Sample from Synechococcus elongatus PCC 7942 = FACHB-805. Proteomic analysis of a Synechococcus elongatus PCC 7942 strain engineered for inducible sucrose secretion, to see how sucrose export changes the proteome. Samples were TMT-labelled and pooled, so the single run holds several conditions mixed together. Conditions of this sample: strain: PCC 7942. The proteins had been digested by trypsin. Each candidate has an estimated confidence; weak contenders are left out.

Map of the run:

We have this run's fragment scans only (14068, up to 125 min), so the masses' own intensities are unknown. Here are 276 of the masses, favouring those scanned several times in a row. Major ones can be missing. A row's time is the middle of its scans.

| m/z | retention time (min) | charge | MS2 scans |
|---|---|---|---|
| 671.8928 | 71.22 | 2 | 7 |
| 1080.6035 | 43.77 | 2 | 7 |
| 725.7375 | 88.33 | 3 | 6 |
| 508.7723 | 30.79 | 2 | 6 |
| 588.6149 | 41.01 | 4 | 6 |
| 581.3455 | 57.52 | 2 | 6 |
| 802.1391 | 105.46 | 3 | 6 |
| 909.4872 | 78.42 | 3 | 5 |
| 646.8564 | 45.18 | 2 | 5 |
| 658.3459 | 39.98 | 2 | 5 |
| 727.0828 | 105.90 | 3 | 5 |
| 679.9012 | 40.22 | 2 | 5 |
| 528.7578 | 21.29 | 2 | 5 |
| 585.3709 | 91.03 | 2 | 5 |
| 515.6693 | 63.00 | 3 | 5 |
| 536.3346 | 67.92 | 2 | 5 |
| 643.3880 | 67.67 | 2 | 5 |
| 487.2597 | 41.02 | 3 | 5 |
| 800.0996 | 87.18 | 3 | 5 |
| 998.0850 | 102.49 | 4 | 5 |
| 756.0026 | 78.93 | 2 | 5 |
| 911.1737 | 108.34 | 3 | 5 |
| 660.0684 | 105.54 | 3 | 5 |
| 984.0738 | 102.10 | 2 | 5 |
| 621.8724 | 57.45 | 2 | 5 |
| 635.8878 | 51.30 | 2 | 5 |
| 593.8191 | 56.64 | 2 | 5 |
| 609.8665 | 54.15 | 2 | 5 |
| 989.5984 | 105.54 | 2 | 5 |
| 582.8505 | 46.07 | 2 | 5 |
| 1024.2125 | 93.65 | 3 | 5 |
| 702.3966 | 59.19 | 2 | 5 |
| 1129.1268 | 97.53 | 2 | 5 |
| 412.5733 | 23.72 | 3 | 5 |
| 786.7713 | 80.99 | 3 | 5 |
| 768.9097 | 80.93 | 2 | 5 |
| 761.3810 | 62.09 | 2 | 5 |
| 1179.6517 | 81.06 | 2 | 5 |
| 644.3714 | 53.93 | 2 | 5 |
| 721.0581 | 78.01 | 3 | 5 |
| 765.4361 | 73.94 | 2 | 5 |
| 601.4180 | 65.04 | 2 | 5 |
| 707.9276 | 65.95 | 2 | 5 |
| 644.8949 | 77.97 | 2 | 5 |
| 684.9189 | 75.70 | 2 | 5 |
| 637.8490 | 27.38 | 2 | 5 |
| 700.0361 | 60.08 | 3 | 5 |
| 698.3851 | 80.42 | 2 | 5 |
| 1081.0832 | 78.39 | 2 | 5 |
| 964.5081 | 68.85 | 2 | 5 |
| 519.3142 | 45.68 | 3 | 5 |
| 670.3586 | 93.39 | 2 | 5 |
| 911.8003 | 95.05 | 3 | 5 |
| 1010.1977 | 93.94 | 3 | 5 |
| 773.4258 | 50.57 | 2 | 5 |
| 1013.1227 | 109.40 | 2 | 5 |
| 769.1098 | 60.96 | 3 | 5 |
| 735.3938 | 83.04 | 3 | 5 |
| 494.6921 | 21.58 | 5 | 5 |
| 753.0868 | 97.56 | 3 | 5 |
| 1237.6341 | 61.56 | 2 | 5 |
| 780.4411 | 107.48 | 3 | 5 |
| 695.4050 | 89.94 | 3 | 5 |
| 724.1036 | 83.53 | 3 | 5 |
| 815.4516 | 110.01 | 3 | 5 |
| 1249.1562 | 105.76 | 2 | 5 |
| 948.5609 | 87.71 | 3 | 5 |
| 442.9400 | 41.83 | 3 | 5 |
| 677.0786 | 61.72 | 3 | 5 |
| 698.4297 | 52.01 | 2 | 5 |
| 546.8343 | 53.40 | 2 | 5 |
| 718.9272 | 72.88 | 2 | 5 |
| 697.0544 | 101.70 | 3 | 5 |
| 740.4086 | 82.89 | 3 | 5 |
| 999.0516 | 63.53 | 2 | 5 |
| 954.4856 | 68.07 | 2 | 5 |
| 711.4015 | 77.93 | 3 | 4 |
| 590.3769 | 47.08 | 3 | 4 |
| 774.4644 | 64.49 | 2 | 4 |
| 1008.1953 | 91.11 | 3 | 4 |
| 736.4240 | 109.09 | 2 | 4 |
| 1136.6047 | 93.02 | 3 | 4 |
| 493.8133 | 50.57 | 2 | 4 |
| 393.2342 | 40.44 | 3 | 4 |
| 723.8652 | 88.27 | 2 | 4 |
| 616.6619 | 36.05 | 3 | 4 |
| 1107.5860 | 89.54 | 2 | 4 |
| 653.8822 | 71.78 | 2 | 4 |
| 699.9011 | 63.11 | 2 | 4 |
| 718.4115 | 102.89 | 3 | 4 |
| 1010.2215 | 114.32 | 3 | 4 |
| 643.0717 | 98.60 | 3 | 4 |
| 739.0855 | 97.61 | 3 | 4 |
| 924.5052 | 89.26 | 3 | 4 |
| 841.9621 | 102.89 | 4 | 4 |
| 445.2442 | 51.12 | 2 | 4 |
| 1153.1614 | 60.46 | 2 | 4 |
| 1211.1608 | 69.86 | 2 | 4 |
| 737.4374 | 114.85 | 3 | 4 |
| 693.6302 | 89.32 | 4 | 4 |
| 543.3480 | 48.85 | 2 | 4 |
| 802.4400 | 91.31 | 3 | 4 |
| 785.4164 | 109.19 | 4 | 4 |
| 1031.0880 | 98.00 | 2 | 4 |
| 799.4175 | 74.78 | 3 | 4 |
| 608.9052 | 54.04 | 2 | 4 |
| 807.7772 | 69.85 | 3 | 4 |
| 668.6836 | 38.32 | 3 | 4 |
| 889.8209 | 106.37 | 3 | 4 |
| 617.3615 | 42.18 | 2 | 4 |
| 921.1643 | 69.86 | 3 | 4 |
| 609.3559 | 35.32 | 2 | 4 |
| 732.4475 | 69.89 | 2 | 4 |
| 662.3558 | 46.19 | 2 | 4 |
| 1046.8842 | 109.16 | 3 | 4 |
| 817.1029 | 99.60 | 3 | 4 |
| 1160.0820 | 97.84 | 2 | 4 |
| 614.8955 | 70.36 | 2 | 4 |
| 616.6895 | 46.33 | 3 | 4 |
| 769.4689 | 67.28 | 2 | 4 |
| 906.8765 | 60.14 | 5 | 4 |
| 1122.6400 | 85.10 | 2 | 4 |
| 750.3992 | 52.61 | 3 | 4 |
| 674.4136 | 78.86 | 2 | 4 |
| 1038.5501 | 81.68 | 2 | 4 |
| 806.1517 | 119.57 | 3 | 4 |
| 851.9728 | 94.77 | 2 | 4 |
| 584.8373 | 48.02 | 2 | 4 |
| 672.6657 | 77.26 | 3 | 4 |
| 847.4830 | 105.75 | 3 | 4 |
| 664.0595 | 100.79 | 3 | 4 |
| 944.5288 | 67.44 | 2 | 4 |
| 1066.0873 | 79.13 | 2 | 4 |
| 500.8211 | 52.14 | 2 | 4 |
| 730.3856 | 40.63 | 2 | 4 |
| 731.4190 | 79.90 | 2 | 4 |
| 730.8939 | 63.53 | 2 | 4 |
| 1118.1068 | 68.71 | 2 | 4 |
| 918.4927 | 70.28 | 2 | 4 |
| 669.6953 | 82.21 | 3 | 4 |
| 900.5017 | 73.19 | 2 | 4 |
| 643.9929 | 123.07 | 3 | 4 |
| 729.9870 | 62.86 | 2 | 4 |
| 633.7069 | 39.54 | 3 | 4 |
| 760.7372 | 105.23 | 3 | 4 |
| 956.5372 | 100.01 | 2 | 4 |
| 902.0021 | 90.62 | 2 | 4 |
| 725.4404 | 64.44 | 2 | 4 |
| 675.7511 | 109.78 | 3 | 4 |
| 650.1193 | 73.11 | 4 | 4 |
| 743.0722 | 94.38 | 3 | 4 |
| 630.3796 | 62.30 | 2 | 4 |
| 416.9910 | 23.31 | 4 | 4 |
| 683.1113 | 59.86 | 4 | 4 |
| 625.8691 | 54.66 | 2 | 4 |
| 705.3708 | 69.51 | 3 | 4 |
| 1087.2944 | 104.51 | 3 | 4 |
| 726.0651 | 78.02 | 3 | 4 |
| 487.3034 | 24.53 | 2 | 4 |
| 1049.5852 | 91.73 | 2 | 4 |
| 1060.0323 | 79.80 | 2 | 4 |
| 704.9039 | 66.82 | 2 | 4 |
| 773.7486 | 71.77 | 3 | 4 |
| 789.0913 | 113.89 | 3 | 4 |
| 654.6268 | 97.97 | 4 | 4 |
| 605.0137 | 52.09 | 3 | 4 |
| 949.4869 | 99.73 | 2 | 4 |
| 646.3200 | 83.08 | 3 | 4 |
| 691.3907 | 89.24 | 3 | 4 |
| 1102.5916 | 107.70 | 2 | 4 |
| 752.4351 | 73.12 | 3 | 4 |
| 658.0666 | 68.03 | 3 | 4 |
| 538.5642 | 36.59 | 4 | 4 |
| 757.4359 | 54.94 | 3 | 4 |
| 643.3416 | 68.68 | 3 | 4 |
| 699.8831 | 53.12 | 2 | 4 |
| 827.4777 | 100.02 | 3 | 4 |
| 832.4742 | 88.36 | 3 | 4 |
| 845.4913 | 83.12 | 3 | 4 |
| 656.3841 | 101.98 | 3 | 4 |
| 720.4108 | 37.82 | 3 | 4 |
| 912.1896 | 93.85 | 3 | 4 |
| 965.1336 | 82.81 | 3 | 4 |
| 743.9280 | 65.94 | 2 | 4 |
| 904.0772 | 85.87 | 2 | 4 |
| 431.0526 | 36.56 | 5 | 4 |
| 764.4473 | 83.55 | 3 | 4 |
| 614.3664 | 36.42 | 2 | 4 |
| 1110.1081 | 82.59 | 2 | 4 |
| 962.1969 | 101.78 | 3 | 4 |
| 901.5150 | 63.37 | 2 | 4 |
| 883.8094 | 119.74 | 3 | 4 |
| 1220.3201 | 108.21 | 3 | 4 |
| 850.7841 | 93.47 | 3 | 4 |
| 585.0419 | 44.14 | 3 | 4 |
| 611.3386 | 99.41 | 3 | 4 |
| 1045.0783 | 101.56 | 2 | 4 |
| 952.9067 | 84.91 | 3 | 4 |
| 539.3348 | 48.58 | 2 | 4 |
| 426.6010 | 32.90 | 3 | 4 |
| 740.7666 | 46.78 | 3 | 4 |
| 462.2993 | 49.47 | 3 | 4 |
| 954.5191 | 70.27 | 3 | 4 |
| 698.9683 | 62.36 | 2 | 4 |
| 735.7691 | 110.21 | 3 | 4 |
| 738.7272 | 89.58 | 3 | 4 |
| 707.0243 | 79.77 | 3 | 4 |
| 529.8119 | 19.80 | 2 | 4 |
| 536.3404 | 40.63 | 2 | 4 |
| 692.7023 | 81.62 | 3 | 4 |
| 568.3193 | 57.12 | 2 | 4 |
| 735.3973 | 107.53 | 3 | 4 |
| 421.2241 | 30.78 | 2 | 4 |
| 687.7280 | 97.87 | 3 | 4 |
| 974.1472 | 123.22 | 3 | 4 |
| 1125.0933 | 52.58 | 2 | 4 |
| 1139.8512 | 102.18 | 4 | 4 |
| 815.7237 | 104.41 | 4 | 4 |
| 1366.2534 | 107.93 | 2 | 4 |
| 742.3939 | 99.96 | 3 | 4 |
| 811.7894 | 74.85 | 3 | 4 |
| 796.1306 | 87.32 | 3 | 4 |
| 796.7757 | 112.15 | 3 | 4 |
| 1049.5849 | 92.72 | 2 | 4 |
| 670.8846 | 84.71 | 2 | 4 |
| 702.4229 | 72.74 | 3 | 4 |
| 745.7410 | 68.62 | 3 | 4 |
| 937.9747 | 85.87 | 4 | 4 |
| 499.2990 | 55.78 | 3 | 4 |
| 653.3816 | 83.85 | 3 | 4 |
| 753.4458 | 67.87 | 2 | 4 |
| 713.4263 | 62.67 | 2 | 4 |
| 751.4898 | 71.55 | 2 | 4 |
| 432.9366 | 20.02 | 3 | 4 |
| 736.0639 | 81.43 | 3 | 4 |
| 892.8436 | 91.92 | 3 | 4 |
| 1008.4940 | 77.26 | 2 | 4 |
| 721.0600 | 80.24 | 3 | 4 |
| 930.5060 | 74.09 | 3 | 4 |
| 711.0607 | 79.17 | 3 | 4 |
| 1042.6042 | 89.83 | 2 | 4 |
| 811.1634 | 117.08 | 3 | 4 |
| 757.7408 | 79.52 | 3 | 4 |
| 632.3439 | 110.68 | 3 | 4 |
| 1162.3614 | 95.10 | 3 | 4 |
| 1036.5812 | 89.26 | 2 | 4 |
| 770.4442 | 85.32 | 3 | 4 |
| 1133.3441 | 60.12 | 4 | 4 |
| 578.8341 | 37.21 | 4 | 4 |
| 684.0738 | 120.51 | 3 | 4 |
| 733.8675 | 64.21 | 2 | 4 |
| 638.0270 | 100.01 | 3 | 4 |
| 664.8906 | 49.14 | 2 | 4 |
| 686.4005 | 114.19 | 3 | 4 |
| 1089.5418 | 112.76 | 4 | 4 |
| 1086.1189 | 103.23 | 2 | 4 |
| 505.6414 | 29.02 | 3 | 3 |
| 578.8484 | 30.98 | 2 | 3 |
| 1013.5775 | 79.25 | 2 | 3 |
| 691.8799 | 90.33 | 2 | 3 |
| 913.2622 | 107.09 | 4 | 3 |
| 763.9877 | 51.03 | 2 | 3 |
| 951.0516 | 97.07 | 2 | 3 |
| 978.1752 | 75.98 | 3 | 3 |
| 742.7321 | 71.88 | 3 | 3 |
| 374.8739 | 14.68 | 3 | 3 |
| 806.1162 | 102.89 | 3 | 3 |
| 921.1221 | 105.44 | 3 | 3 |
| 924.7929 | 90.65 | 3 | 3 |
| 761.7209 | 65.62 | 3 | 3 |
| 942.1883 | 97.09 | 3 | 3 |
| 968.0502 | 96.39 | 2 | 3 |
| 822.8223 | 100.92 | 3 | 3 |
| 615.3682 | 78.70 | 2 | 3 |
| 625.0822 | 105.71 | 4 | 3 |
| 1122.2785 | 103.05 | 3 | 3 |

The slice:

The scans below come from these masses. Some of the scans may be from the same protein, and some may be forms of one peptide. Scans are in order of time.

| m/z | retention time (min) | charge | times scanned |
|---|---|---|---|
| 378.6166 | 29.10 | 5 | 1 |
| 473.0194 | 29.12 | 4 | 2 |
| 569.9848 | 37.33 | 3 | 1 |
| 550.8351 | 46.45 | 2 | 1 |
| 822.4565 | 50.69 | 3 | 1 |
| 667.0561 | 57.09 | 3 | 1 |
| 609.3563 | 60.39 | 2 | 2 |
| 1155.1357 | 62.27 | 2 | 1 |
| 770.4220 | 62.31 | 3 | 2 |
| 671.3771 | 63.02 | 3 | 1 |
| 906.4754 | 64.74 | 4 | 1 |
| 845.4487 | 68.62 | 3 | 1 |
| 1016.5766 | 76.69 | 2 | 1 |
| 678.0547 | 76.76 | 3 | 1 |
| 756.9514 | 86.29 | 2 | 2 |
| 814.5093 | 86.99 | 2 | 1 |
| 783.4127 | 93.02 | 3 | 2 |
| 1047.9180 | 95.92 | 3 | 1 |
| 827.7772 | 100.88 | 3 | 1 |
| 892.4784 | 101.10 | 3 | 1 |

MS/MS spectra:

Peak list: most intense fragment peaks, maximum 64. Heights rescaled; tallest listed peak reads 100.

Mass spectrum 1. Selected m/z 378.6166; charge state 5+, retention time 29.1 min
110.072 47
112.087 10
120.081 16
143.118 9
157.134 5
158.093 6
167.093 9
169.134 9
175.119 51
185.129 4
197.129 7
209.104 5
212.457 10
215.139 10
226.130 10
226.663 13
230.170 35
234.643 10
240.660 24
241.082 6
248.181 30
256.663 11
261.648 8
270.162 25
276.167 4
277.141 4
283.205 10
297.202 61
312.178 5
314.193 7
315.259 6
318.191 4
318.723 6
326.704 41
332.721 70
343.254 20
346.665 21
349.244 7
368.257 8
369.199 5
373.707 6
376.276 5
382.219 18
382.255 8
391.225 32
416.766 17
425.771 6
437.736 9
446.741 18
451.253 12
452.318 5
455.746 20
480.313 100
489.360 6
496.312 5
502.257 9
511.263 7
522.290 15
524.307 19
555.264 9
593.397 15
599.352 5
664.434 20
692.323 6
Annotation: 175.119 -> y1 +R, 234.643 -> y3++ +HR, 270.162 -> y4++ +A, 326.704 -> y5++ +L, 391.225 -> y6++ +E, 455.746 -> y7++ +E, 343.254 -> b1 +(+229.16)-I, 480.313 -> b2 +H, 240.660 -> b2++, 593.397 -> b3 +L, 297.202 -> b3++, 664.434 -> b4 +A, 332.721 -> b4++, 382.255 -> b5++ +V, 425.771 -> b6++ +S, 158.093 -> y1-NH3, 314.193 -> y2-NH3, 451.253 -> y3-NH3, 226.130 -> y3-NH3++, 522.290 -> y4-NH3, 261.648 -> y4-NH3++, 318.191 -> y5-NH3++, 382.219 -> y6-H2O++, 446.741 -> y7-H2O++, 511.263 -> y8-H2O++, 416.766 -> b6-H2O++, 315.259 -> a1, 452.318 -> a2, 157.134 -> int. LA-CO, 185.129 -> int. LA, 209.104 -> int. AH, 110.072 -> Imm-H, 112.087 -> Imm-R-NH3, 230.170 -> whole tag
Putative IDs:
* (+229.16)-IHLAVSEEELAHRR [99%]

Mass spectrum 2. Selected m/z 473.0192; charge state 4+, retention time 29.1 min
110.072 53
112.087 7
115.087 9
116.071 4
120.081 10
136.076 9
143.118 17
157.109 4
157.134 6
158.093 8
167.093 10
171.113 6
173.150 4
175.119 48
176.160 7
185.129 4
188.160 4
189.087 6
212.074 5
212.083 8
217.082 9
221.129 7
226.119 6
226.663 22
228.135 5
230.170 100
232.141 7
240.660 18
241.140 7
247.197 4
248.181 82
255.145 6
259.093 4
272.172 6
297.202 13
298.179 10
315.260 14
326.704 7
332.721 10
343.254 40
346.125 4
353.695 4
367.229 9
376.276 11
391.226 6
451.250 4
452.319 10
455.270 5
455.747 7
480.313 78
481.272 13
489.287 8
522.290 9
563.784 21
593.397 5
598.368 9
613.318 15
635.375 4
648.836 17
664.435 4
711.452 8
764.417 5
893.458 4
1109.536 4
The same neutral mass as scan 1, at another charge and at about the same time. The peaks in common include that scan's b3, b3++, b4, b4++, y1, y5++, y6++ and y7++.
Annotation: 175.119 -> y1 +R, 326.704 -> y5++, 391.226 -> y6++ +E, 455.747 -> y7++ +E, 563.784 -> y9++ +SE, 613.318 -> y10++ +V, 648.836 -> y11++ +A, 343.254 -> b1 +(+229.16)-I, 480.313 -> b2 +H, 240.660 -> b2++, 593.397 -> b3 +L, 297.202 -> b3++, 664.435 -> b4 +A, 332.721 -> b4++, 157.109 -> y1-H2O, 158.093 -> y1-NH3, 451.250 -> y3-NH3, 522.290 -> y4-NH3, 635.375 -> y5-NH3, 764.417 -> y6-NH3, 893.458 -> y7-NH3, 1109.536 -> y9-NH3, 315.260 -> a1, 452.319 -> a2, 143.118 -> int. AV-CO, 157.134 -> int. LA-CO, 171.113 -> int. AV, 185.129 -> int. LA, 189.087 -> int. SE-CO, 217.082 -> int. SE, 259.093 -> int. EE, 346.125 -> int. SEE, 110.072 -> Imm-H, 112.087 -> Imm-R-NH3, 230.170 -> whole tag
Putative IDs:
* (+229.16)-IHLAVSEEELAHRR [99%]

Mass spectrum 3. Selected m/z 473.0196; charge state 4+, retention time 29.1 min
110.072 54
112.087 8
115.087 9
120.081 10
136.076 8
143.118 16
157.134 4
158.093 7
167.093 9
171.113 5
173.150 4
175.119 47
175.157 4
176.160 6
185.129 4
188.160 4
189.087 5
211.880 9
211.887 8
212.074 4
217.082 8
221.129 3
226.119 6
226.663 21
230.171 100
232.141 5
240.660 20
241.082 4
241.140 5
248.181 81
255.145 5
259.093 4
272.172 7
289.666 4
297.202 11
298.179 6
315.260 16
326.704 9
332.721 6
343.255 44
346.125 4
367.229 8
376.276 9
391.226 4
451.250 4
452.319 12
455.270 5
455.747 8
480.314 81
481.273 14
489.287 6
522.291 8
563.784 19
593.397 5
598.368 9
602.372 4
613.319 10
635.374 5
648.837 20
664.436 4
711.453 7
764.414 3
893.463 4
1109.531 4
The same precursor as scan 2 and at about the same time. Recurring here: that scan's b4++, y1, y5++, y6++, y7++, y9++, y10++ and y11++.
Annotation: 175.119 -> y1 +R, 326.704 -> y5++, 391.226 -> y6++ +E, 455.747 -> y7++ +E, 563.784 -> y9++ +SE, 613.319 -> y10++ +V, 648.837 -> y11++ +A, 343.255 -> b1 +(+229.16)-I, 480.314 -> b2 +H, 240.660 -> b2++, 593.397 -> b3 +L, 297.202 -> b3++, 664.436 -> b4 +A, 332.721 -> b4++, 158.093 -> y1-NH3, 451.250 -> y3-NH3, 522.291 -> y4-NH3, 635.374 -> y5-NH3, 764.414 -> y6-NH3, 893.463 -> y7-NH3, 1109.531 -> y9-NH3, 315.260 -> a1, 452.319 -> a2, 143.118 -> int. AV-CO, 157.134 -> int. LA-CO, 171.113 -> int. AV, 185.129 -> int. LA, 189.087 -> int. SE-CO, 217.082 -> int. SE, 241.082 -> int. EE-H2O, 259.093 -> int. EE, 346.125 -> int. SEE, 110.072 -> Imm-H, 112.087 -> Imm-R-NH3, 230.171 -> whole tag
Putative IDs:
* (+229.16)-IHLAVSEEELAHRR [99%]

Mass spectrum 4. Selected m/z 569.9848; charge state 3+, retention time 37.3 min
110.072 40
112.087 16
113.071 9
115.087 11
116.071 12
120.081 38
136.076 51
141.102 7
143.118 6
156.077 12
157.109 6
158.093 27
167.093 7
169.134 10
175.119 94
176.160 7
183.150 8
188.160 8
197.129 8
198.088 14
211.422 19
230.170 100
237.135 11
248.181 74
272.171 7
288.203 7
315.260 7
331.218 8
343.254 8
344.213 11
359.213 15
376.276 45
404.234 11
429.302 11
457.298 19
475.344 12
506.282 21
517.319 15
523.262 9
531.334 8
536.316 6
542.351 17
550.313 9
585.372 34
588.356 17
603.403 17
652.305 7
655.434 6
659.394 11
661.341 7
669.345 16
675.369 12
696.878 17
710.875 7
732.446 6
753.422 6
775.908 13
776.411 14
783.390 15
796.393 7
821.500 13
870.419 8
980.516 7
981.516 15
Annotation: 175.119 -> y1 +R, 288.203 -> y2 +L, 585.372 -> y5 +PTV, 675.369 -> y11++, 359.213 -> b1 +(+229.16)-E, 506.282 -> b2 +F, 669.345 -> b3 +Y, 783.390 -> b4 +N, 870.419 -> b5 +S, 661.341 -> b9++, 710.875 -> b10++ +V, 157.109 -> y1-H2O, 158.093 -> y1-NH3, 821.500 -> y7-NH3, 331.218 -> a1, 112.087 -> Imm-R-NH3, 120.081 -> Imm-F, 136.076 -> Imm-Y, 230.170 -> whole tag
Putative IDs:
* (+229.16)-EFYNSPRPTVLR [99%]

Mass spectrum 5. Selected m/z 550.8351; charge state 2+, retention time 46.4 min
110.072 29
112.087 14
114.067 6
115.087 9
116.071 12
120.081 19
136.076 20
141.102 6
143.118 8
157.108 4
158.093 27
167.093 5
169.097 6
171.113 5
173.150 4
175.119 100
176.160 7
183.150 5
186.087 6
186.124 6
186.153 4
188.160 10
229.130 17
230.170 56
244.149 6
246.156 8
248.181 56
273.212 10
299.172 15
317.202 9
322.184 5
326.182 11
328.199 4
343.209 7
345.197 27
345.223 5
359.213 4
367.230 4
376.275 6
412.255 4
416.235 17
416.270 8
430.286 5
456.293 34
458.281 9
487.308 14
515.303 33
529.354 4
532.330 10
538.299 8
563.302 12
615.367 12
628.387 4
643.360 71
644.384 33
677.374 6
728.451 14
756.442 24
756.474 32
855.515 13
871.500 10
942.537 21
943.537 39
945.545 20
Annotation: 175.119 -> y1 +R, 246.156 -> y2 +A, 345.223 -> y3 +V, 756.474 -> y7, 345.197 -> b1 +(+229.16)-D, 458.281 -> b2 +L, 515.303 -> b3 +G, 643.360 -> b4 +Q, 756.442 -> b5 +L, 855.515 -> b6 +V, 157.108 -> y1-H2O, 158.093 -> y1-NH3, 229.130 -> y2-NH3, 328.199 -> y3-NH3, 317.202 -> a1, 430.286 -> a2, 487.308 -> a3, 615.367 -> a4, 728.451 -> a5, 299.172 -> int. LGQ, 412.255 -> int. LGQL, 112.087 -> Imm-R-NH3, 230.170 -> whole tag
Putative IDs:
* (+229.16)-DLGQLVAR [99%]
Looks chimeric with: (+229.16)-SVLDLPAR [z=2] - 343.209 -> y3, 416.270 -> b2, 456.293 -> y4, 529.354 -> b3, 644.384 -> b4

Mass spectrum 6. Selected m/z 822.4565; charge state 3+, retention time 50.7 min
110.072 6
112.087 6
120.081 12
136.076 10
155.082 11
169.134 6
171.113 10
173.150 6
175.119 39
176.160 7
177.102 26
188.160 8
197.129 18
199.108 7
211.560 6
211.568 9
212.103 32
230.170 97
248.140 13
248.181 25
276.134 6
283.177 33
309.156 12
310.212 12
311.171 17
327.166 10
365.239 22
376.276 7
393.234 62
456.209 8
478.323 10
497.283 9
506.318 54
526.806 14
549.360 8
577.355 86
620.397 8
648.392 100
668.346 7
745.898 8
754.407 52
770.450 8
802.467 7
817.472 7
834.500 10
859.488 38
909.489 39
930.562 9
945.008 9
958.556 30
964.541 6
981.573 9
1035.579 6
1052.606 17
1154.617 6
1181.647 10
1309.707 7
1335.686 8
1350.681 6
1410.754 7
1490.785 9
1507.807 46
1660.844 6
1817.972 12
Annotation: 175.119 -> y1 +R, 834.500 -> y5, 981.573 -> y6 +F, 1052.606 -> y7 +A, 526.806 -> y7++, 1181.647 -> y8 +E, 1309.707 -> y9 +Q, 1410.754 -> y10 +T, 1507.807 -> y11 +P, 754.407 -> y11++, 1817.972 -> y15, 909.489 -> y15++, 945.008 -> y16++ +A, 393.234 -> b1 +(+229.16)-Y, 506.318 -> b2 +L, 577.355 -> b3 +A, 648.392 -> b4 +A, 802.467 -> b6 +PG, 859.488 -> b7 +G, 958.556 -> b8 +V, 817.472 -> y5-NH3, 964.541 -> y6-NH3, 1035.579 -> y7-NH3, 1490.785 -> y11-NH3, 745.898 -> y11-NH3++, 365.239 -> a1, 478.323 -> a2, 549.360 -> a3, 620.397 -> a4, 930.562 -> a8, 155.082 -> int. PG, 169.134 -> int. VP-CO, 171.113 -> int. PT-CO, 197.129 -> int. VP, 199.108 -> int. PT, 212.103 -> int. PGG, 309.156 -> int. PTQ-H2O, 311.171 -> int. PGGV, 327.166 -> int. PTQ, 456.209 -> int. PTQE, 112.087 -> Imm-R-NH3, 120.081 -> Imm-F, 136.076 -> Imm-Y, 230.170 -> whole tag
Putative IDs:
* (+229.16)-YLAAPGGVPTQEAFSQSK(+229.16)R [99%]

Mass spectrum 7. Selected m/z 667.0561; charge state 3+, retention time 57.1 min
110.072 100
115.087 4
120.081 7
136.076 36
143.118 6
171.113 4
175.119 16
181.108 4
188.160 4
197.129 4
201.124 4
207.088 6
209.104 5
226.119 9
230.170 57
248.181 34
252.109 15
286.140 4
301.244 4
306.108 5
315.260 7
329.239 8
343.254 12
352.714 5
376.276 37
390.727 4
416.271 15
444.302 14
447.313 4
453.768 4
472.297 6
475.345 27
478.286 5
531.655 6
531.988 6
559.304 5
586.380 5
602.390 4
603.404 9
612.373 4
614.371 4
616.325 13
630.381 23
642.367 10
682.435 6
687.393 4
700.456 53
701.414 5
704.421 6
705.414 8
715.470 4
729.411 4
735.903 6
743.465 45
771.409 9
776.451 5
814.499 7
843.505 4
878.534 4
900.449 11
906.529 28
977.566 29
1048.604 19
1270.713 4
Annotation: 376.276 -> y1 +K(+229.16), 475.345 -> y2 +V, 603.404 -> y3 +Q, 700.456 -> y4 +P, 814.499 -> y5 +N, 343.254 -> b1 +(+229.16)-I, 444.302 -> b2 +T, 630.381 -> b3 +W, 743.465 -> b4 +L, 906.529 -> b5 +Y, 977.566 -> b6 +A, 1048.604 -> b7 +A, 586.380 -> y3-NH3, 612.373 -> b3-H2O, 315.260 -> a1, 602.390 -> a3, 715.470 -> a4, 878.534 -> a5, 181.108 -> int. AH-CO, 209.104 -> int. AH, 226.119 -> int. PQ, 252.109 -> int. HN, 110.072 -> Imm-H, 136.076 -> Imm-Y, 230.170 -> whole tag
Putative IDs:
* (+229.16)-ITWLYAAHNPQVK(+229.16) [99%]

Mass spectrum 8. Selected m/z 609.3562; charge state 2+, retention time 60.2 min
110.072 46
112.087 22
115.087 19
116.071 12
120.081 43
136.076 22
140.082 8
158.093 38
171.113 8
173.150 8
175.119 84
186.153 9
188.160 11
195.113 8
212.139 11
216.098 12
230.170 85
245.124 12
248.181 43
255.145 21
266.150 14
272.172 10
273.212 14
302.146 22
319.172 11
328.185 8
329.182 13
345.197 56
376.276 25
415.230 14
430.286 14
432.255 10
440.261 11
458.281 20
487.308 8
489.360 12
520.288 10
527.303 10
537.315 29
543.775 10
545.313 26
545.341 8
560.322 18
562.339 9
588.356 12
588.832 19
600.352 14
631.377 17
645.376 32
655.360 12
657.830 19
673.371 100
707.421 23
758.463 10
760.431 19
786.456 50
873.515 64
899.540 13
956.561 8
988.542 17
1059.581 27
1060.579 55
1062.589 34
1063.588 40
Annotation: 175.119 -> y1 +R, 319.172 -> y3 +GS, 432.255 -> y4 +L, 545.341 -> y5 +I, 760.431 -> y7 +SQ, 873.515 -> y8 +L, 345.197 -> b1 +(+229.16)-D, 458.281 -> b2 +L, 545.313 -> b3 +S, 673.371 -> b4 +Q, 786.456 -> b5 +I, 899.540 -> b6 +L, 956.561 -> b7 +G, 158.093 -> y1-NH3, 245.124 -> y2-NH3, 302.146 -> y3-NH3, 415.230 -> y4-NH3, 527.303 -> b3-H2O, 655.360 -> b4-H2O, 430.286 -> a2, 645.376 -> a4, 758.463 -> a5, 600.352 -> p-H2O++, 171.113 -> int. LG, 216.098 -> int. SQ, 329.182 -> int. LSQ, 112.087 -> Imm-R-NH3, 230.170 -> whole tag
Putative IDs:
* (+229.16)-DLSQILGSR [99%]
Looks chimeric with: (+229.16)-SLGTFRLDGIPPAPR [z=3] - 272.172 -> y2, 440.261 -> y4, 487.308 -> b3, 537.315 -> y5, 588.356 -> b4, 707.421 -> y7

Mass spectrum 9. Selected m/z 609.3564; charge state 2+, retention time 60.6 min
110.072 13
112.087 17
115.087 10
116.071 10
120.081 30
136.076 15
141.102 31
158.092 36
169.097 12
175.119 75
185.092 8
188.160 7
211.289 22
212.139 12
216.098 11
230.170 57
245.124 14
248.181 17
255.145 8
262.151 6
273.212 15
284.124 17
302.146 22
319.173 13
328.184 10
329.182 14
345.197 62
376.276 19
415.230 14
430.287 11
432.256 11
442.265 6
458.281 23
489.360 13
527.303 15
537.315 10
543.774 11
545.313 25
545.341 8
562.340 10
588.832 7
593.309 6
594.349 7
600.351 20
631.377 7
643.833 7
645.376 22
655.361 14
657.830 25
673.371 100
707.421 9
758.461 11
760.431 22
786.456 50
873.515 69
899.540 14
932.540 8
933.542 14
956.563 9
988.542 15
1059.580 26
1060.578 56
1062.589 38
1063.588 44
Same precursor as scan 8 and at about the same time. The peaks in common include scan 8's b6, b7, y1, y3, y4, y5, y7 and y8.
Annotation: 175.119 -> y1 +R, 262.151 -> y2 +S, 319.173 -> y3 +G, 432.256 -> y4 +L, 545.341 -> y5 +I, 760.431 -> y7 +SQ, 873.515 -> y8 +L, 345.197 -> b1 +(+229.16)-D, 458.281 -> b2 +L, 545.313 -> b3 +S, 673.371 -> b4 +Q, 786.456 -> b5 +I, 899.540 -> b6 +L, 956.563 -> b7 +G, 158.092 -> y1-NH3, 245.124 -> y2-NH3, 302.146 -> y3-NH3, 415.230 -> y4-NH3, 527.303 -> b3-H2O, 655.361 -> b4-H2O, 430.287 -> a2, 645.376 -> a4, 758.461 -> a5, 600.351 -> p-H2O++, 216.098 -> int. SQ, 329.182 -> int. LSQ, 442.265 -> int. LSQI, 112.087 -> Imm-R-NH3, 230.170 -> whole tag
Putative IDs:
* (+229.16)-DLSQILGSR [99%]

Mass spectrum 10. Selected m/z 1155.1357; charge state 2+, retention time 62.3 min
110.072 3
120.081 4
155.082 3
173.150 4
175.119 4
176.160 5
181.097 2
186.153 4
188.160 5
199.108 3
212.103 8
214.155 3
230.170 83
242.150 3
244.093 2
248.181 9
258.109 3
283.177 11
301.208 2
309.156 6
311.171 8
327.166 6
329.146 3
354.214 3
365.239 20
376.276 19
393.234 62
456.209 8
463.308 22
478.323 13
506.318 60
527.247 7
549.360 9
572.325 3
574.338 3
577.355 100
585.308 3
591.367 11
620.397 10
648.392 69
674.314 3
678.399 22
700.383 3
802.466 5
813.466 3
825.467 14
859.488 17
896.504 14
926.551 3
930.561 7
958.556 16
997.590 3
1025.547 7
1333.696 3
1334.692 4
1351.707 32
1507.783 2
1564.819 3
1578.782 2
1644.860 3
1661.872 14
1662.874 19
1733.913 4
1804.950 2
Against scan 6, the neutral mass is about 156.09 Da lighter. The peaks in common include that scan's b1, b2, b3, b4, b6, b7 and b8. Moved by the same mass: that scan's y5 to 678.399 (y4 here), y6 to 825.467 (y5 here), y7 to 896.504 (y6 here), y8 to 1025.547 (y7 here), y11 to 1351.707 (y10 here).
Annotation: 376.276 -> y1 +K(+229.16), 463.308 -> y2 +S, 591.367 -> y3 +Q, 678.399 -> y4 +S, 825.467 -> y5 +F, 896.504 -> y6 +A, 1025.547 -> y7 +E, 1351.707 -> y10 +PTQ, 1507.783 -> y12 +GV, 1564.819 -> y13 +G, 1661.872 -> y14 +P, 393.234 -> b1 +(+229.16)-Y, 506.318 -> b2 +L, 577.355 -> b3 +A, 648.392 -> b4 +A, 802.466 -> b6 +PG, 859.488 -> b7 +G, 958.556 -> b8 +V, 574.338 -> y3-NH3, 1333.696 -> y10-H2O, 1334.692 -> y10-NH3, 365.239 -> a1, 478.323 -> a2, 549.360 -> a3, 620.397 -> a4, 930.561 -> a8, 155.082 -> int. PG, 181.097 -> int. PT-H2O, 199.108 -> int. PT, 212.103 -> int. PGG, 258.109 -> int. QE, 309.156 -> int. PTQ-H2O, 311.171 -> int. PGGV, 327.166 -> int. PTQ, 329.146 -> int. QEA, 456.209 -> int. PTQE, 527.247 -> int. PTQEA, 674.314 -> int. PTQEAF, 120.081 -> Imm-F, 230.170 -> whole tag, 1662.874 -> y14 M+1
Putative IDs:
* (+229.16)-YLAAPGGVPTQEAFSQSK(+229.16) [99%]

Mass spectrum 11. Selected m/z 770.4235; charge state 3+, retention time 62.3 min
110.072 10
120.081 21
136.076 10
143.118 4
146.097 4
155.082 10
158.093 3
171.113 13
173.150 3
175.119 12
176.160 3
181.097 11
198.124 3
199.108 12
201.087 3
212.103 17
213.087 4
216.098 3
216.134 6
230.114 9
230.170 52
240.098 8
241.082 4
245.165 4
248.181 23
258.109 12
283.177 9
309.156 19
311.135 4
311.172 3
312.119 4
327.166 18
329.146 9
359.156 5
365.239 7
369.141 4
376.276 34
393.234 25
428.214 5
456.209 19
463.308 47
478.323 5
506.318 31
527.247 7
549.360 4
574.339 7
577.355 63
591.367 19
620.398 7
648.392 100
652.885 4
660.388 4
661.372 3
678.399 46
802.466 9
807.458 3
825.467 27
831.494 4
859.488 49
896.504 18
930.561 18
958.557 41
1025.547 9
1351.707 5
Same neutral mass as scan 10, in a different charge state and at about the same time. Shared peaks include that scan's y1, y2, y3, y4, y5, y6, y7 and y10.
Annotation: 376.276 -> y1 +K(+229.16), 463.308 -> y2 +S, 591.367 -> y3 +Q, 678.399 -> y4 +S, 825.467 -> y5 +F, 896.504 -> y6 +A, 1025.547 -> y7 +E, 1351.707 -> y10 +PTQ, 393.234 -> b1 +(+229.16)-Y, 506.318 -> b2 +L, 577.355 -> b3 +A, 648.392 -> b4 +A, 802.466 -> b6 +PG, 859.488 -> b7 +G, 958.557 -> b8 +V, 574.339 -> y3-NH3, 660.388 -> y4-H2O, 661.372 -> y4-NH3, 807.458 -> y5-H2O, 365.239 -> a1, 478.323 -> a2, 549.360 -> a3, 620.398 -> a4, 831.494 -> a7, 930.561 -> a8, 155.082 -> int. PG, 171.113 -> int. PT-CO, 181.097 -> int. PT-H2O, 199.108 -> int. PT, 201.087 -> int. EA, 212.103 -> int. PGG, 216.098 -> int. SQ, 230.114 -> int. TQ, 240.098 -> int. QE-H2O, 258.109 -> int. QE, 309.156 -> int. PTQ-H2O, 311.135 -> int. QEA-H2O, 311.172 -> int. PGGV, 327.166 -> int. PTQ, 329.146 -> int. QEA, 359.156 -> int. TQE, 456.209 -> int. PTQE, 527.247 -> int. PTQEA, 120.081 -> Imm-F, 136.076 -> Imm-Y, 230.170 -> whole tag
Putative IDs:
* (+229.16)-YLAAPGGVPTQEAFSQSK(+229.16) [99%]

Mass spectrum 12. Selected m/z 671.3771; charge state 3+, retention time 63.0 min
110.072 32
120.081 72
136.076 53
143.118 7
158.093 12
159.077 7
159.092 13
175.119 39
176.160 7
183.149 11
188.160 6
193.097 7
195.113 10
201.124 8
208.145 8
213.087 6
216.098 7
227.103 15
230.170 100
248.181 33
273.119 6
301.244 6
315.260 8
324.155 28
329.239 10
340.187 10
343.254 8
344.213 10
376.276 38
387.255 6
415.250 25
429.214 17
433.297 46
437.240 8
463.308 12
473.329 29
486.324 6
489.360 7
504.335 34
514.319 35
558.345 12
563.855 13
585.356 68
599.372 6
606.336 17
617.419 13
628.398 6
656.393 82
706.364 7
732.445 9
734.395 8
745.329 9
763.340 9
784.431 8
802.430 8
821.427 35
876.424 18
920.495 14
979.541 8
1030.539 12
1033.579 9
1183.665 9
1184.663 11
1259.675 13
Annotation: 175.119 -> y1 +R, 606.336 -> y5, 734.395 -> y6 +Q, 821.427 -> y7 +S, 920.495 -> y8 +V, 1033.579 -> y9 +L, 1259.675 -> y11 +PE, 344.213 -> b1 +(+229.16)-N, 415.250 -> b2 +A, 514.319 -> b3 +V, 585.356 -> b4 +A, 656.393 -> b5 +A, 979.541 -> b8 +PPE, 158.093 -> y1-NH3, 387.255 -> a2, 486.324 -> a3, 628.398 -> a5, 273.119 -> int. SQG, 324.155 -> int. PPE, 340.187 -> int. PEL, 437.240 -> int. PPEL, 120.081 -> Imm-F, 230.170 -> whole tag
Putative IDs:
* (+229.16)-NAVAAPPELVSQGVQFR [99%]

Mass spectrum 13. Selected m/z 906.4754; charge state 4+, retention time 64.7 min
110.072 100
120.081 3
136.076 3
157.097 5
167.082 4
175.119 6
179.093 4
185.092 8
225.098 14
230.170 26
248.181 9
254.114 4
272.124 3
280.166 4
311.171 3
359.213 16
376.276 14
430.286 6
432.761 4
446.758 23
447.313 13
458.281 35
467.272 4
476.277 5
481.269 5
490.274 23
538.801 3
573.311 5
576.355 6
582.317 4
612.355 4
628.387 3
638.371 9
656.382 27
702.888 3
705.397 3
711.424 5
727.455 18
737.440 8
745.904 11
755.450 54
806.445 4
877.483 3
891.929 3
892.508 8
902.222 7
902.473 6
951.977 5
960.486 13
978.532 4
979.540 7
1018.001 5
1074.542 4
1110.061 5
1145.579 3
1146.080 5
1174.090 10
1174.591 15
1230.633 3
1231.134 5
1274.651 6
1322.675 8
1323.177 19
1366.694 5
Annotation: 376.276 -> y1 +K(+229.16), 447.313 -> y2 +A, 576.355 -> y3 +E, 705.397 -> y4 +E, 806.445 -> y5 +T, 877.483 -> y6 +A, 978.532 -> y7 +T, 745.904 -> y11++, 960.486 -> y14++ +QWD, 1018.001 -> y15++ +D, 1074.542 -> y16++ +L, 1110.061 -> y17++ +A, 1145.579 -> y18++ +A, 1174.090 -> y19++ +G, 1230.633 -> y20++ +L, 1322.675 -> y22++ +PS, 359.213 -> b1 +(+229.16)-E, 458.281 -> b2 +V, 656.382 -> b4 +PT, 755.450 -> b5 +V, 892.508 -> b6 +H, 446.758 -> b6++, 979.540 -> b7 +S, 490.274 -> b7++, 538.801 -> b8++ +P, 582.317 -> b9++ +S, 702.888 -> b12++ +LGA, 1323.177 -> b22++, 280.166 -> y3-NH3++, 951.977 -> y14-NH3++, 638.371 -> b4-H2O, 737.440 -> b5-H2O, 481.269 -> b7-H2O++, 573.311 -> b9-H2O++, 430.286 -> a2, 628.387 -> a4, 727.455 -> a5, 902.222 -> p-NH3++++, 157.097 -> int. SP-CO, 167.082 -> int. SP-H2O, 185.092 -> int. SP, 225.098 -> int. HS, 254.114 -> int. SPS-H2O, 272.124 -> int. SPS, 110.072 -> Imm-H, 230.170 -> whole tag, 902.473 -> p-NH3++++ M+1, 1146.080 -> y18++ M+1, 1174.591 -> y19++ M+1, 1231.134 -> y20++ M+1
Putative IDs:
* (+229.16)-EVPTVHSPSLGAALDQWDINRETATEEAK(+229.16) [99%]

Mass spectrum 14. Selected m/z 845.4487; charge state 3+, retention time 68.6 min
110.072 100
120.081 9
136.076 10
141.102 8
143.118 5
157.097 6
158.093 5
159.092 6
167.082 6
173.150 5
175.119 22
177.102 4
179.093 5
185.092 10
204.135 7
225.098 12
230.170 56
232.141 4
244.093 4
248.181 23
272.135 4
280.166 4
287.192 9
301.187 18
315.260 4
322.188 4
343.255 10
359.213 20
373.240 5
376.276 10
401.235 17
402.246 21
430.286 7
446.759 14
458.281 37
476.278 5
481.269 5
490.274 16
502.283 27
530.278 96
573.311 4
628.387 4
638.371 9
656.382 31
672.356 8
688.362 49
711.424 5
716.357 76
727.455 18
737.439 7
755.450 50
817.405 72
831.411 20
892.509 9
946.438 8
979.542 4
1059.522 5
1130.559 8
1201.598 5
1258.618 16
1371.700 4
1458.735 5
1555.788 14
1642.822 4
Compared with scan 13, the neutral mass is about 1088.55 Da lighter. Shared peaks include that scan's b1, b2, b4, b5, b6, b6++, b7 and b7++.
Annotation: 175.119 -> y1 +R, 402.246 -> y3 +IN, 831.411 -> y6 +QWD, 946.438 -> y7 +D, 1059.522 -> y8 +L, 1130.559 -> y9 +A, 1201.598 -> y10 +A, 1258.618 -> y11 +G, 1371.700 -> y12 +L, 1458.735 -> y13 +S, 1555.788 -> y14 +P, 1642.822 -> y15 +S, 359.213 -> b1 +(+229.16)-E, 458.281 -> b2 +V, 656.382 -> b4 +PT, 755.450 -> b5 +V, 892.509 -> b6 +H, 446.759 -> b6++, 979.542 -> b7 +S, 490.274 -> b7++, 158.093 -> y1-NH3, 272.135 -> y2-NH3, 638.371 -> b4-H2O, 737.439 -> b5-H2O, 481.269 -> b7-H2O++, 573.311 -> b9-H2O++, 430.286 -> a2, 628.387 -> a4, 727.455 -> a5, 157.097 -> int. SP-CO, 167.082 -> int. SP-H2O, 185.092 -> int. SP, 225.098 -> int. HS, 244.093 -> int. DQ, 110.072 -> Imm-H, 159.092 -> Imm-W, 230.170 -> whole tag
Putative IDs:
* (+229.16)-EVPTVHSPSLGAALDQWDINR [99%]

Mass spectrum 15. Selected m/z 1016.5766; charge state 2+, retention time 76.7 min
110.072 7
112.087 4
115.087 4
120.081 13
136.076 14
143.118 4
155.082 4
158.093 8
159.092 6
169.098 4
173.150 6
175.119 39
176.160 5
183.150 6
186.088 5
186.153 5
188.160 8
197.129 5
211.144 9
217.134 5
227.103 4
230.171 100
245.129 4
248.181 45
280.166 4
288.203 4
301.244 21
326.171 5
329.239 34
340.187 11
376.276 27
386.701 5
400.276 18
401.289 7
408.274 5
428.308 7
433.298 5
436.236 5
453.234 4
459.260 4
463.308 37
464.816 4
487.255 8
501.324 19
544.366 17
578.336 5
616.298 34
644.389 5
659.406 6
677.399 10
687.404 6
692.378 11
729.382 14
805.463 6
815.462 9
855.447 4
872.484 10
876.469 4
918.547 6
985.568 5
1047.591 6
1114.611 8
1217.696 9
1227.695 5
Annotation: 376.276 -> y1 +K(+229.16), 463.308 -> y2 +S, 578.336 -> y3 +D, 692.378 -> y4 +N, 805.463 -> y5 +I, 918.547 -> y6 +L, 1047.591 -> y7 +E, 1217.696 -> y9 +GI, 329.239 -> b1 +(+229.16)-V, 400.276 -> b2 +A, 501.324 -> b3 +T, 687.404 -> b4 +W, 815.462 -> b5 +Q, 872.484 -> b6 +G, 985.568 -> b7 +I, 1114.611 -> b8 +E, 1227.695 -> b9 +L, 301.244 -> a1, 659.406 -> a4, 159.092 -> Imm-W, 230.171 -> whole tag
Putative IDs:
* (+229.16)-VATWQGIELINDSK(+229.16) [99%]

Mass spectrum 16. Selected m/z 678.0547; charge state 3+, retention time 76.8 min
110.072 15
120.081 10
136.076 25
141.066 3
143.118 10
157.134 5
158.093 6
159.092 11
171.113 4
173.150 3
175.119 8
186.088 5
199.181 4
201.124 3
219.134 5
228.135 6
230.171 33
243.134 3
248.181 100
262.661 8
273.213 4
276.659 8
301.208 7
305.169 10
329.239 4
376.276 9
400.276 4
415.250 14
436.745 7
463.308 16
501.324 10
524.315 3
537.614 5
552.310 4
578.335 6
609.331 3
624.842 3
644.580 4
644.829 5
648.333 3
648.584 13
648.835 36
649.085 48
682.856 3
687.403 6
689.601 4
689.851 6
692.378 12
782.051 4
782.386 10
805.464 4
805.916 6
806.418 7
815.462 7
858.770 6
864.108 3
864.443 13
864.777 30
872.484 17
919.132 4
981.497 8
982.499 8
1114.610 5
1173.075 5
Same neutral mass as scan 15, in a different charge state and at about the same time. Shared peaks include that scan's b5, b6, b8, y1, y2, y3, y4 and y5.
Annotation: 376.276 -> y1 +K(+229.16), 463.308 -> y2 +S, 578.335 -> y3 +D, 692.378 -> y4 +N, 805.464 -> y5 +I, 329.239 -> b1 +(+229.16)-V, 400.276 -> b2 +A, 501.324 -> b3 +T, 687.403 -> b4 +W, 815.462 -> b5 +Q, 872.484 -> b6 +G, 1114.610 -> b8 +IE, 159.092 -> Imm-W, 230.171 -> whole tag
Putative IDs:
* (+229.16)-VATWQGIELINDSK(+229.16) [99%]

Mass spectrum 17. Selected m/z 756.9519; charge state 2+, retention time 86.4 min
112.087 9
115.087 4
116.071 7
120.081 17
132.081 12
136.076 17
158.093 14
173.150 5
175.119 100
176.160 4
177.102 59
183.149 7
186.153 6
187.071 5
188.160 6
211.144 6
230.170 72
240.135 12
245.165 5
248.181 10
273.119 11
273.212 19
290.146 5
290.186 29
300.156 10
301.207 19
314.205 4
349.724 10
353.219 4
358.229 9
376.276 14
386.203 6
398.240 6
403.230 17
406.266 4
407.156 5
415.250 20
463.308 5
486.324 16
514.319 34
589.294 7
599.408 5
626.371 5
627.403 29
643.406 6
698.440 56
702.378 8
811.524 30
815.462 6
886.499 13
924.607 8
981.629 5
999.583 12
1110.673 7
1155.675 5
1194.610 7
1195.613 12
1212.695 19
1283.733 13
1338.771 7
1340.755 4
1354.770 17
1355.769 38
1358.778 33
Annotation: 175.119 -> y1 +R, 290.146 -> y2 +D, 403.230 -> y3 +L, 589.294 -> y5 +GE, 702.378 -> y6 +L, 815.462 -> y7 +I, 886.499 -> y8 +A, 999.583 -> y9 +I, 1155.675 -> y11 +GV, 1212.695 -> y12 +G, 301.207 -> b1 +(+229.16)-A, 358.229 -> b2 +G, 415.250 -> b3 +G, 514.319 -> b4 +V, 627.403 -> b5 +I, 698.440 -> b6 +A, 811.524 -> b7 +I, 924.607 -> b8 +L, 981.629 -> b9 +G, 1110.673 -> b10 +E, 1338.771 -> b12 +LD, 158.093 -> y1-NH3, 273.119 -> y2-NH3, 386.203 -> y3-NH3, 273.212 -> a1, 486.324 -> a4, 599.408 -> a5, 187.071 -> int. GE, 300.156 -> int. LGE, 112.087 -> Imm-R-NH3, 230.170 -> whole tag
Putative IDs:
* (+229.16)-AGGVIAILGELDR [99%]

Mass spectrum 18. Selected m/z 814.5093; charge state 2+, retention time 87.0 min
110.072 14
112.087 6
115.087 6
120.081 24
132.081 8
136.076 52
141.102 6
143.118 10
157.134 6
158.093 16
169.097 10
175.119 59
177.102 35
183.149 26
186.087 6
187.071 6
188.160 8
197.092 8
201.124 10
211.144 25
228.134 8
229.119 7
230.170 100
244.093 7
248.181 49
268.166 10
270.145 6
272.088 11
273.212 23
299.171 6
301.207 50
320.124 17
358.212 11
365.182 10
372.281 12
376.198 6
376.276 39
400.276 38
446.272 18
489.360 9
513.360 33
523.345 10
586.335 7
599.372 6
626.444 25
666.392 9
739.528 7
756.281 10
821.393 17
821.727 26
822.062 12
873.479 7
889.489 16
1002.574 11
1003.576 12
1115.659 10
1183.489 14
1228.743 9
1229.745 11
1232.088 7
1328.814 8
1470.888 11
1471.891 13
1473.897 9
Annotation: 175.119 -> y1 +R, 889.489 -> y9, 1002.574 -> y10 +I, 1115.659 -> y11 +L, 1228.743 -> y12 +L, 301.207 -> b1 +(+229.16)-A, 400.276 -> b2 +V, 513.360 -> b3 +L, 626.444 -> b4 +L, 739.528 -> b5 +I, 158.093 -> y1-NH3, 376.198 -> y3-NH3, 586.335 -> y5-NH3, 273.212 -> a1, 372.281 -> a2, 358.212 -> int. PLF, 112.087 -> Imm-R-NH3, 120.081 -> Imm-F, 230.170 -> whole tag, 1003.576 -> y10 M+1, 1229.745 -> y12 M+1
Putative IDs:
* (+229.16)-AVLLIGSAAPLFAR [90%]

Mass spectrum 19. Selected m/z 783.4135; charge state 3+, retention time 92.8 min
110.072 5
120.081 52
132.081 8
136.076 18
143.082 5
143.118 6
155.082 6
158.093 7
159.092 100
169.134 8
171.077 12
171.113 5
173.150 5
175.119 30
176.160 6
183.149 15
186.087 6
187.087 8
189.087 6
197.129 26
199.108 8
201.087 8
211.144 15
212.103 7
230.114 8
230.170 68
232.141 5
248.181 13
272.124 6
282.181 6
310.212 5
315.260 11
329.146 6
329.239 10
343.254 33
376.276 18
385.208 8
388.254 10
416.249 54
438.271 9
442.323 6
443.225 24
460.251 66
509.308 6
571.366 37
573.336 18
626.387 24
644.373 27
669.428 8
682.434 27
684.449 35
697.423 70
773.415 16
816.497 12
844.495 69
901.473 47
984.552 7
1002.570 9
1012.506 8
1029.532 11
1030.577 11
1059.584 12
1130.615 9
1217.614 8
Annotation: 175.119 -> y1 +R, 460.251 -> y4 +PTS, 573.336 -> y5 +L, 644.373 -> y6 +A, 773.415 -> y7 +E, 901.473 -> y9 +GA, 1029.532 -> y10 +Q, 1217.614 -> y12 +ST, 416.249 -> b1 +(+229.16)-W, 626.387 -> b3 +PL, 697.423 -> b4 +A, 844.495 -> b5 +F, 1030.577 -> b6 +W, 158.093 -> y1-NH3, 443.225 -> y4-NH3, 1012.506 -> y10-NH3, 388.254 -> a1, 669.428 -> a4, 816.497 -> a5, 1002.570 -> a6, 171.077 -> int. TS-H2O, 171.113 -> int. PT-CO, 183.149 -> int. PL-CO, 186.087 -> int. QG, 189.087 -> int. TS, 199.108 -> int. PT, 201.087 -> int. AE, 211.144 -> int. PL, 212.103 -> int. TQ-H2O, 230.114 -> int. TQ, 272.124 -> int. AEA, 282.181 -> int. PLA, 329.146 -> int. GAEA, 385.208 -> int. AEAL, 120.081 -> Imm-F, 159.092 -> Imm-W, 230.170 -> whole tag
Putative IDs:
* (+229.16)-WPLAFWTSTQGAEALPTSR [99%]

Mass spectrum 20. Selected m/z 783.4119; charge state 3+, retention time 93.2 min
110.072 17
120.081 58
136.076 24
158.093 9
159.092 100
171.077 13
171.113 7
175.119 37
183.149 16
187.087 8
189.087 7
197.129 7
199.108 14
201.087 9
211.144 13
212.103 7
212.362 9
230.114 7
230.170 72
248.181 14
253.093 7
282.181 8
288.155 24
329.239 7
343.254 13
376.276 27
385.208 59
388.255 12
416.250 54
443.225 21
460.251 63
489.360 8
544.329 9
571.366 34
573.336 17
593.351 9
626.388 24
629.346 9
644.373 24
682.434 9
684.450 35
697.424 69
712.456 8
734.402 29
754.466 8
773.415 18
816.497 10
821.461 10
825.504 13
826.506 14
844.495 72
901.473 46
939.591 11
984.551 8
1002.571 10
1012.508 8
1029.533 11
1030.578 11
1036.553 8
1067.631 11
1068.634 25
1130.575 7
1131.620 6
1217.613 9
The same precursor as scan 19 and at about the same time. Shared peaks include scan 19's y1, y4, y5, y6, y7, y9, y10 and y12.
Annotation: 175.119 -> y1 +R, 460.251 -> y4 +PTS, 573.336 -> y5 +L, 644.373 -> y6 +A, 773.415 -> y7 +E, 901.473 -> y9 +GA, 1029.533 -> y10 +Q, 1130.575 -> y11 +T, 1217.613 -> y12 +S, 416.250 -> b1 +(+229.16)-W, 626.388 -> b3 +PL, 697.424 -> b4 +A, 844.495 -> b5 +F, 1030.578 -> b6 +W, 1131.620 -> b7 +T, 158.093 -> y1-NH3, 443.225 -> y4-NH3, 1012.508 -> y10-NH3, 388.255 -> a1, 816.497 -> a5, 1002.571 -> a6, 171.077 -> int. TS-H2O, 171.113 -> int. PT-CO, 183.149 -> int. PL-CO, 189.087 -> int. TS, 199.108 -> int. PT, 201.087 -> int. AE, 211.144 -> int. PL, 212.103 -> int. TQ-H2O, 230.114 -> int. TQ, 282.181 -> int. PLA, 120.081 -> Imm-F, 159.092 -> Imm-W, 230.170 -> whole tag
Putative IDs:
* (+229.16)-WPLAFWTSTQGAEALPTSR [99%]
Looks chimeric with: (+229.16)-GSLGPIALELPPTA [z=2] - 288.155 -> y3, 385.208 -> y4, 544.329 -> b4, 754.466 -> b6, 825.504 -> b7, 1067.631 -> b9

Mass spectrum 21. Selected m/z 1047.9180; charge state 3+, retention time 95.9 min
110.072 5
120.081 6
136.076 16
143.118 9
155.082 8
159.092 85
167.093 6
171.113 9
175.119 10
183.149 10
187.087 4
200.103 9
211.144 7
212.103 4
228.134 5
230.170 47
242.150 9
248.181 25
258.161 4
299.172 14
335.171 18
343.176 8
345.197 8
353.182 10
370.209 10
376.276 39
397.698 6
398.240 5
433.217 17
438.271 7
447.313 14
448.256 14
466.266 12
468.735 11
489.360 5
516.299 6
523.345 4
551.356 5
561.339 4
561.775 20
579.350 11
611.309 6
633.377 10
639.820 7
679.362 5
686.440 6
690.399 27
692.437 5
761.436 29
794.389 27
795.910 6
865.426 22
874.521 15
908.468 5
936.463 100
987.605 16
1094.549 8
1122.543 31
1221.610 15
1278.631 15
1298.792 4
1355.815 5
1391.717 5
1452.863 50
Annotation: 376.276 -> y1 +K(+229.16), 447.313 -> y2 +A, 633.377 -> y4 +GE, 690.399 -> y5 +G, 761.436 -> y6 +A, 874.521 -> y7 +I, 987.605 -> y8 +L, 1298.792 -> y11 +PTI, 1355.815 -> y12 +G, 1452.863 -> y13 +P, 516.299 -> b3 +(+229.16)-ATN, 679.362 -> b4 +Y, 794.389 -> b5 +D, 865.426 -> b6 +A, 936.463 -> b7 +A, 1122.543 -> b8 +W, 1221.610 -> b9 +V, 1278.631 -> b10 +G, 1391.717 -> b11 +L, 908.468 -> a7, 1094.549 -> a8, 143.118 -> int. GL-CO, 155.082 -> int. PG, 171.113 -> int. GL, 200.103 -> int. QA, 242.150 -> int. LQ, 299.172 -> int. GLQ, 343.176 -> int. WVG, 353.182 -> int. PGPT, 370.209 -> int. GLQA, 398.240 -> int. VGLQ, 466.266 -> int. PGPTI, 579.350 -> int. PGPTIL, 136.076 -> Imm-Y, 159.092 -> Imm-W, 230.170 -> whole tag
Putative IDs:
* (+229.16)-ATNYDAAWVGLQAVPGPTILIAGGEAK(+229.16) [99%]

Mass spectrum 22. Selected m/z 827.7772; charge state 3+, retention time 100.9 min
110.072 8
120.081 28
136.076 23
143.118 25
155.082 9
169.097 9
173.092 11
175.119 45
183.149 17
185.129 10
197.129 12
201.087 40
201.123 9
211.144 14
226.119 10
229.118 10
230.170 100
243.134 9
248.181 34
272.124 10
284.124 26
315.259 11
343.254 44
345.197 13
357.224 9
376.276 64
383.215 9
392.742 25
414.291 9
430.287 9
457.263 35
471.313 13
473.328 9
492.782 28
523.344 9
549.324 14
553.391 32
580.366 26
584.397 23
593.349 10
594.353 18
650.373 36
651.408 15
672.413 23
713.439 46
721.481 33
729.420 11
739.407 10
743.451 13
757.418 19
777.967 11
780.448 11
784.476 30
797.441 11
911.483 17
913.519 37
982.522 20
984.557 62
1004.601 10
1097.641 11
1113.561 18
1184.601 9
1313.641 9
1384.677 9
Annotation: 175.119 -> y1 +R, 383.215 -> y3 +AH, 650.373 -> y6 +PGI, 797.441 -> y7 +F, 911.483 -> y8 +N, 982.522 -> y9 +A, 1113.561 -> y10 +M, 1184.601 -> y11 +A, 1313.641 -> y12 +E, 1384.677 -> y13 +A, 343.254 -> b1 +(+229.16)-L, 414.291 -> b2 +A, 471.313 -> b3 +G, 584.397 -> b4 +I, 713.439 -> b5 +E, 784.476 -> b6 +A, 913.519 -> b7 +E, 984.557 -> b8 +A, 1097.641 -> b9 +I, 315.259 -> a1, 272.124 -> int. AEA, 110.072 -> Imm-H, 120.081 -> Imm-F, 230.170 -> whole tag
Putative IDs:
* (+229.16)-LAGIEAEAIAEAMANFPGIAHR [99%]

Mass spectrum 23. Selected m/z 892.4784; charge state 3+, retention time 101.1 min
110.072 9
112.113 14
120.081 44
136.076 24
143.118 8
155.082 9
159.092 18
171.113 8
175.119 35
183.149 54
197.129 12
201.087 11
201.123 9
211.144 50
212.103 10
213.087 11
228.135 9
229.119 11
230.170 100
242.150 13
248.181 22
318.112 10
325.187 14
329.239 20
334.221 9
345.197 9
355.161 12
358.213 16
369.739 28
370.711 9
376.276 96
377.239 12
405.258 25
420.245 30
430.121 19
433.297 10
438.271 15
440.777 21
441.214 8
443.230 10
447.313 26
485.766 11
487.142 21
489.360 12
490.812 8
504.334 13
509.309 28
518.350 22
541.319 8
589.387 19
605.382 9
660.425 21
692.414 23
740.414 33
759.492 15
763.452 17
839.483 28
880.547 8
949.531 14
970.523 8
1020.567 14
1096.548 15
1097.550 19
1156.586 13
Annotation: 376.276 -> y1 +K(+229.16), 504.334 -> y2 +Q, 605.382 -> y3 +T, 692.414 -> y4 +S, 763.452 -> y5 +A, 949.531 -> y6 +W, 1020.567 -> y7 +A, 329.239 -> b1 +(+229.16)-V, 541.319 -> b3 +PD, 740.414 -> b5 +AQ, 839.483 -> b6 +V, 970.523 -> b7 +M, 1156.586 -> b9 +AD, 318.112 -> int. MAD, 159.092 -> Imm-W, 230.170 -> whole tag
Putative IDs:
* (+229.16)-VPDAQVMADLDATVAWASTQK(+229.16) [99%]

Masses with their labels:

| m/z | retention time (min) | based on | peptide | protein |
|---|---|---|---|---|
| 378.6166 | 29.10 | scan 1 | (+229.16)-IHLAVSEEELAHRR | ilvD |
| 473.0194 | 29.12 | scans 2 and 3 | (+229.16)-IHLAVSEEELAHRR | ilvD |
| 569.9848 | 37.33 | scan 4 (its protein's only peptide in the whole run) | (+229.16)-EFYNSPRPTVLR | Uncharacterized protein (Q8GIT2) (rests on one peptide) |
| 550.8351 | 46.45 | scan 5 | (+229.16)-DLGQLVAR | ilvD |
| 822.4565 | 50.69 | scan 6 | (+229.16)-YLAAPGGVPTQEAFSQSK(+229.16)R | ilvD |
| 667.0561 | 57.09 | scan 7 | (+229.16)-ITWLYAAHNPQVK(+229.16) | Carboxymethylenebutenolidase (Q31PM0) |
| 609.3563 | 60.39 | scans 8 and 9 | (+229.16)-DLSQILGSR | ilvD |
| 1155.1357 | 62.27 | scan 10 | (+229.16)-YLAAPGGVPTQEAFSQSK(+229.16) | ilvD |
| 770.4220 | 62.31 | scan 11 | (+229.16)-YLAAPGGVPTQEAFSQSK(+229.16) | ilvD |
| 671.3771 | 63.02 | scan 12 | (+229.16)-NAVAAPPELVSQGVQFR | murD |
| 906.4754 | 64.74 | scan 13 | (+229.16)-EVPTVHSPSLGAALDQWDINRETATEEAK(+229.16) | ilvD |
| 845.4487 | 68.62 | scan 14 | (+229.16)-EVPTVHSPSLGAALDQWDINR | ilvD |
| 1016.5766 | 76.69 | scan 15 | (+229.16)-VATWQGIELINDSK(+229.16) | murD |
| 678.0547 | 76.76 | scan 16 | (+229.16)-VATWQGIELINDSK(+229.16) | murD |
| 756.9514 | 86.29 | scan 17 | (+229.16)-AGGVIAILGELDR | ilvD |
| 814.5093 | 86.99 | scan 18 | (+229.16)-AVLLIGSAAPLFAR | murD |
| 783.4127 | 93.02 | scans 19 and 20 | (+229.16)-WPLAFWTSTQGAEALPTSR | murD |
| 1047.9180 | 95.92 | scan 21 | (+229.16)-ATNYDAAWVGLQAVPGPTILIAGGEAK(+229.16) | murD |
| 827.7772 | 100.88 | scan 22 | (+229.16)-LAGIEAEAIAEAMANFPGIAHR | murD |
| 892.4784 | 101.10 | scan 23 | (+229.16)-VPDAQVMADLDATVAWASTQK(+229.16) | Carboxymethylenebutenolidase (Q31PM0) |

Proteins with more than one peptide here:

- Scans 1, 2, 3, 5, 6, 8, 9, 10, 11, 13, 14 and 17: 8 peptides of Dihydroxy-acid dehydratase (ilvD, Q31QL1). These scans cover residues 55-62, 329-341, 348-376, 379-397, 557-570 and 611-619 of its 619 residues.
- Scans 7 and 23: 2 peptides of Carboxymethylenebutenolidase (Synpcc7942_0969, Q31PM0). These scans cover residues 123-143 and 160-172 of its 275 residues.
- Scans 12, 15, 16, 18, 19, 20, 21 and 22: 6 peptides of UDP-N-acetylmuramoylalanine--D-glutamate ligase (murD, Q31MM2). These scans cover residues 33-49, 238-256, 300-321, 325-365 and 382-395 of its 463 residues.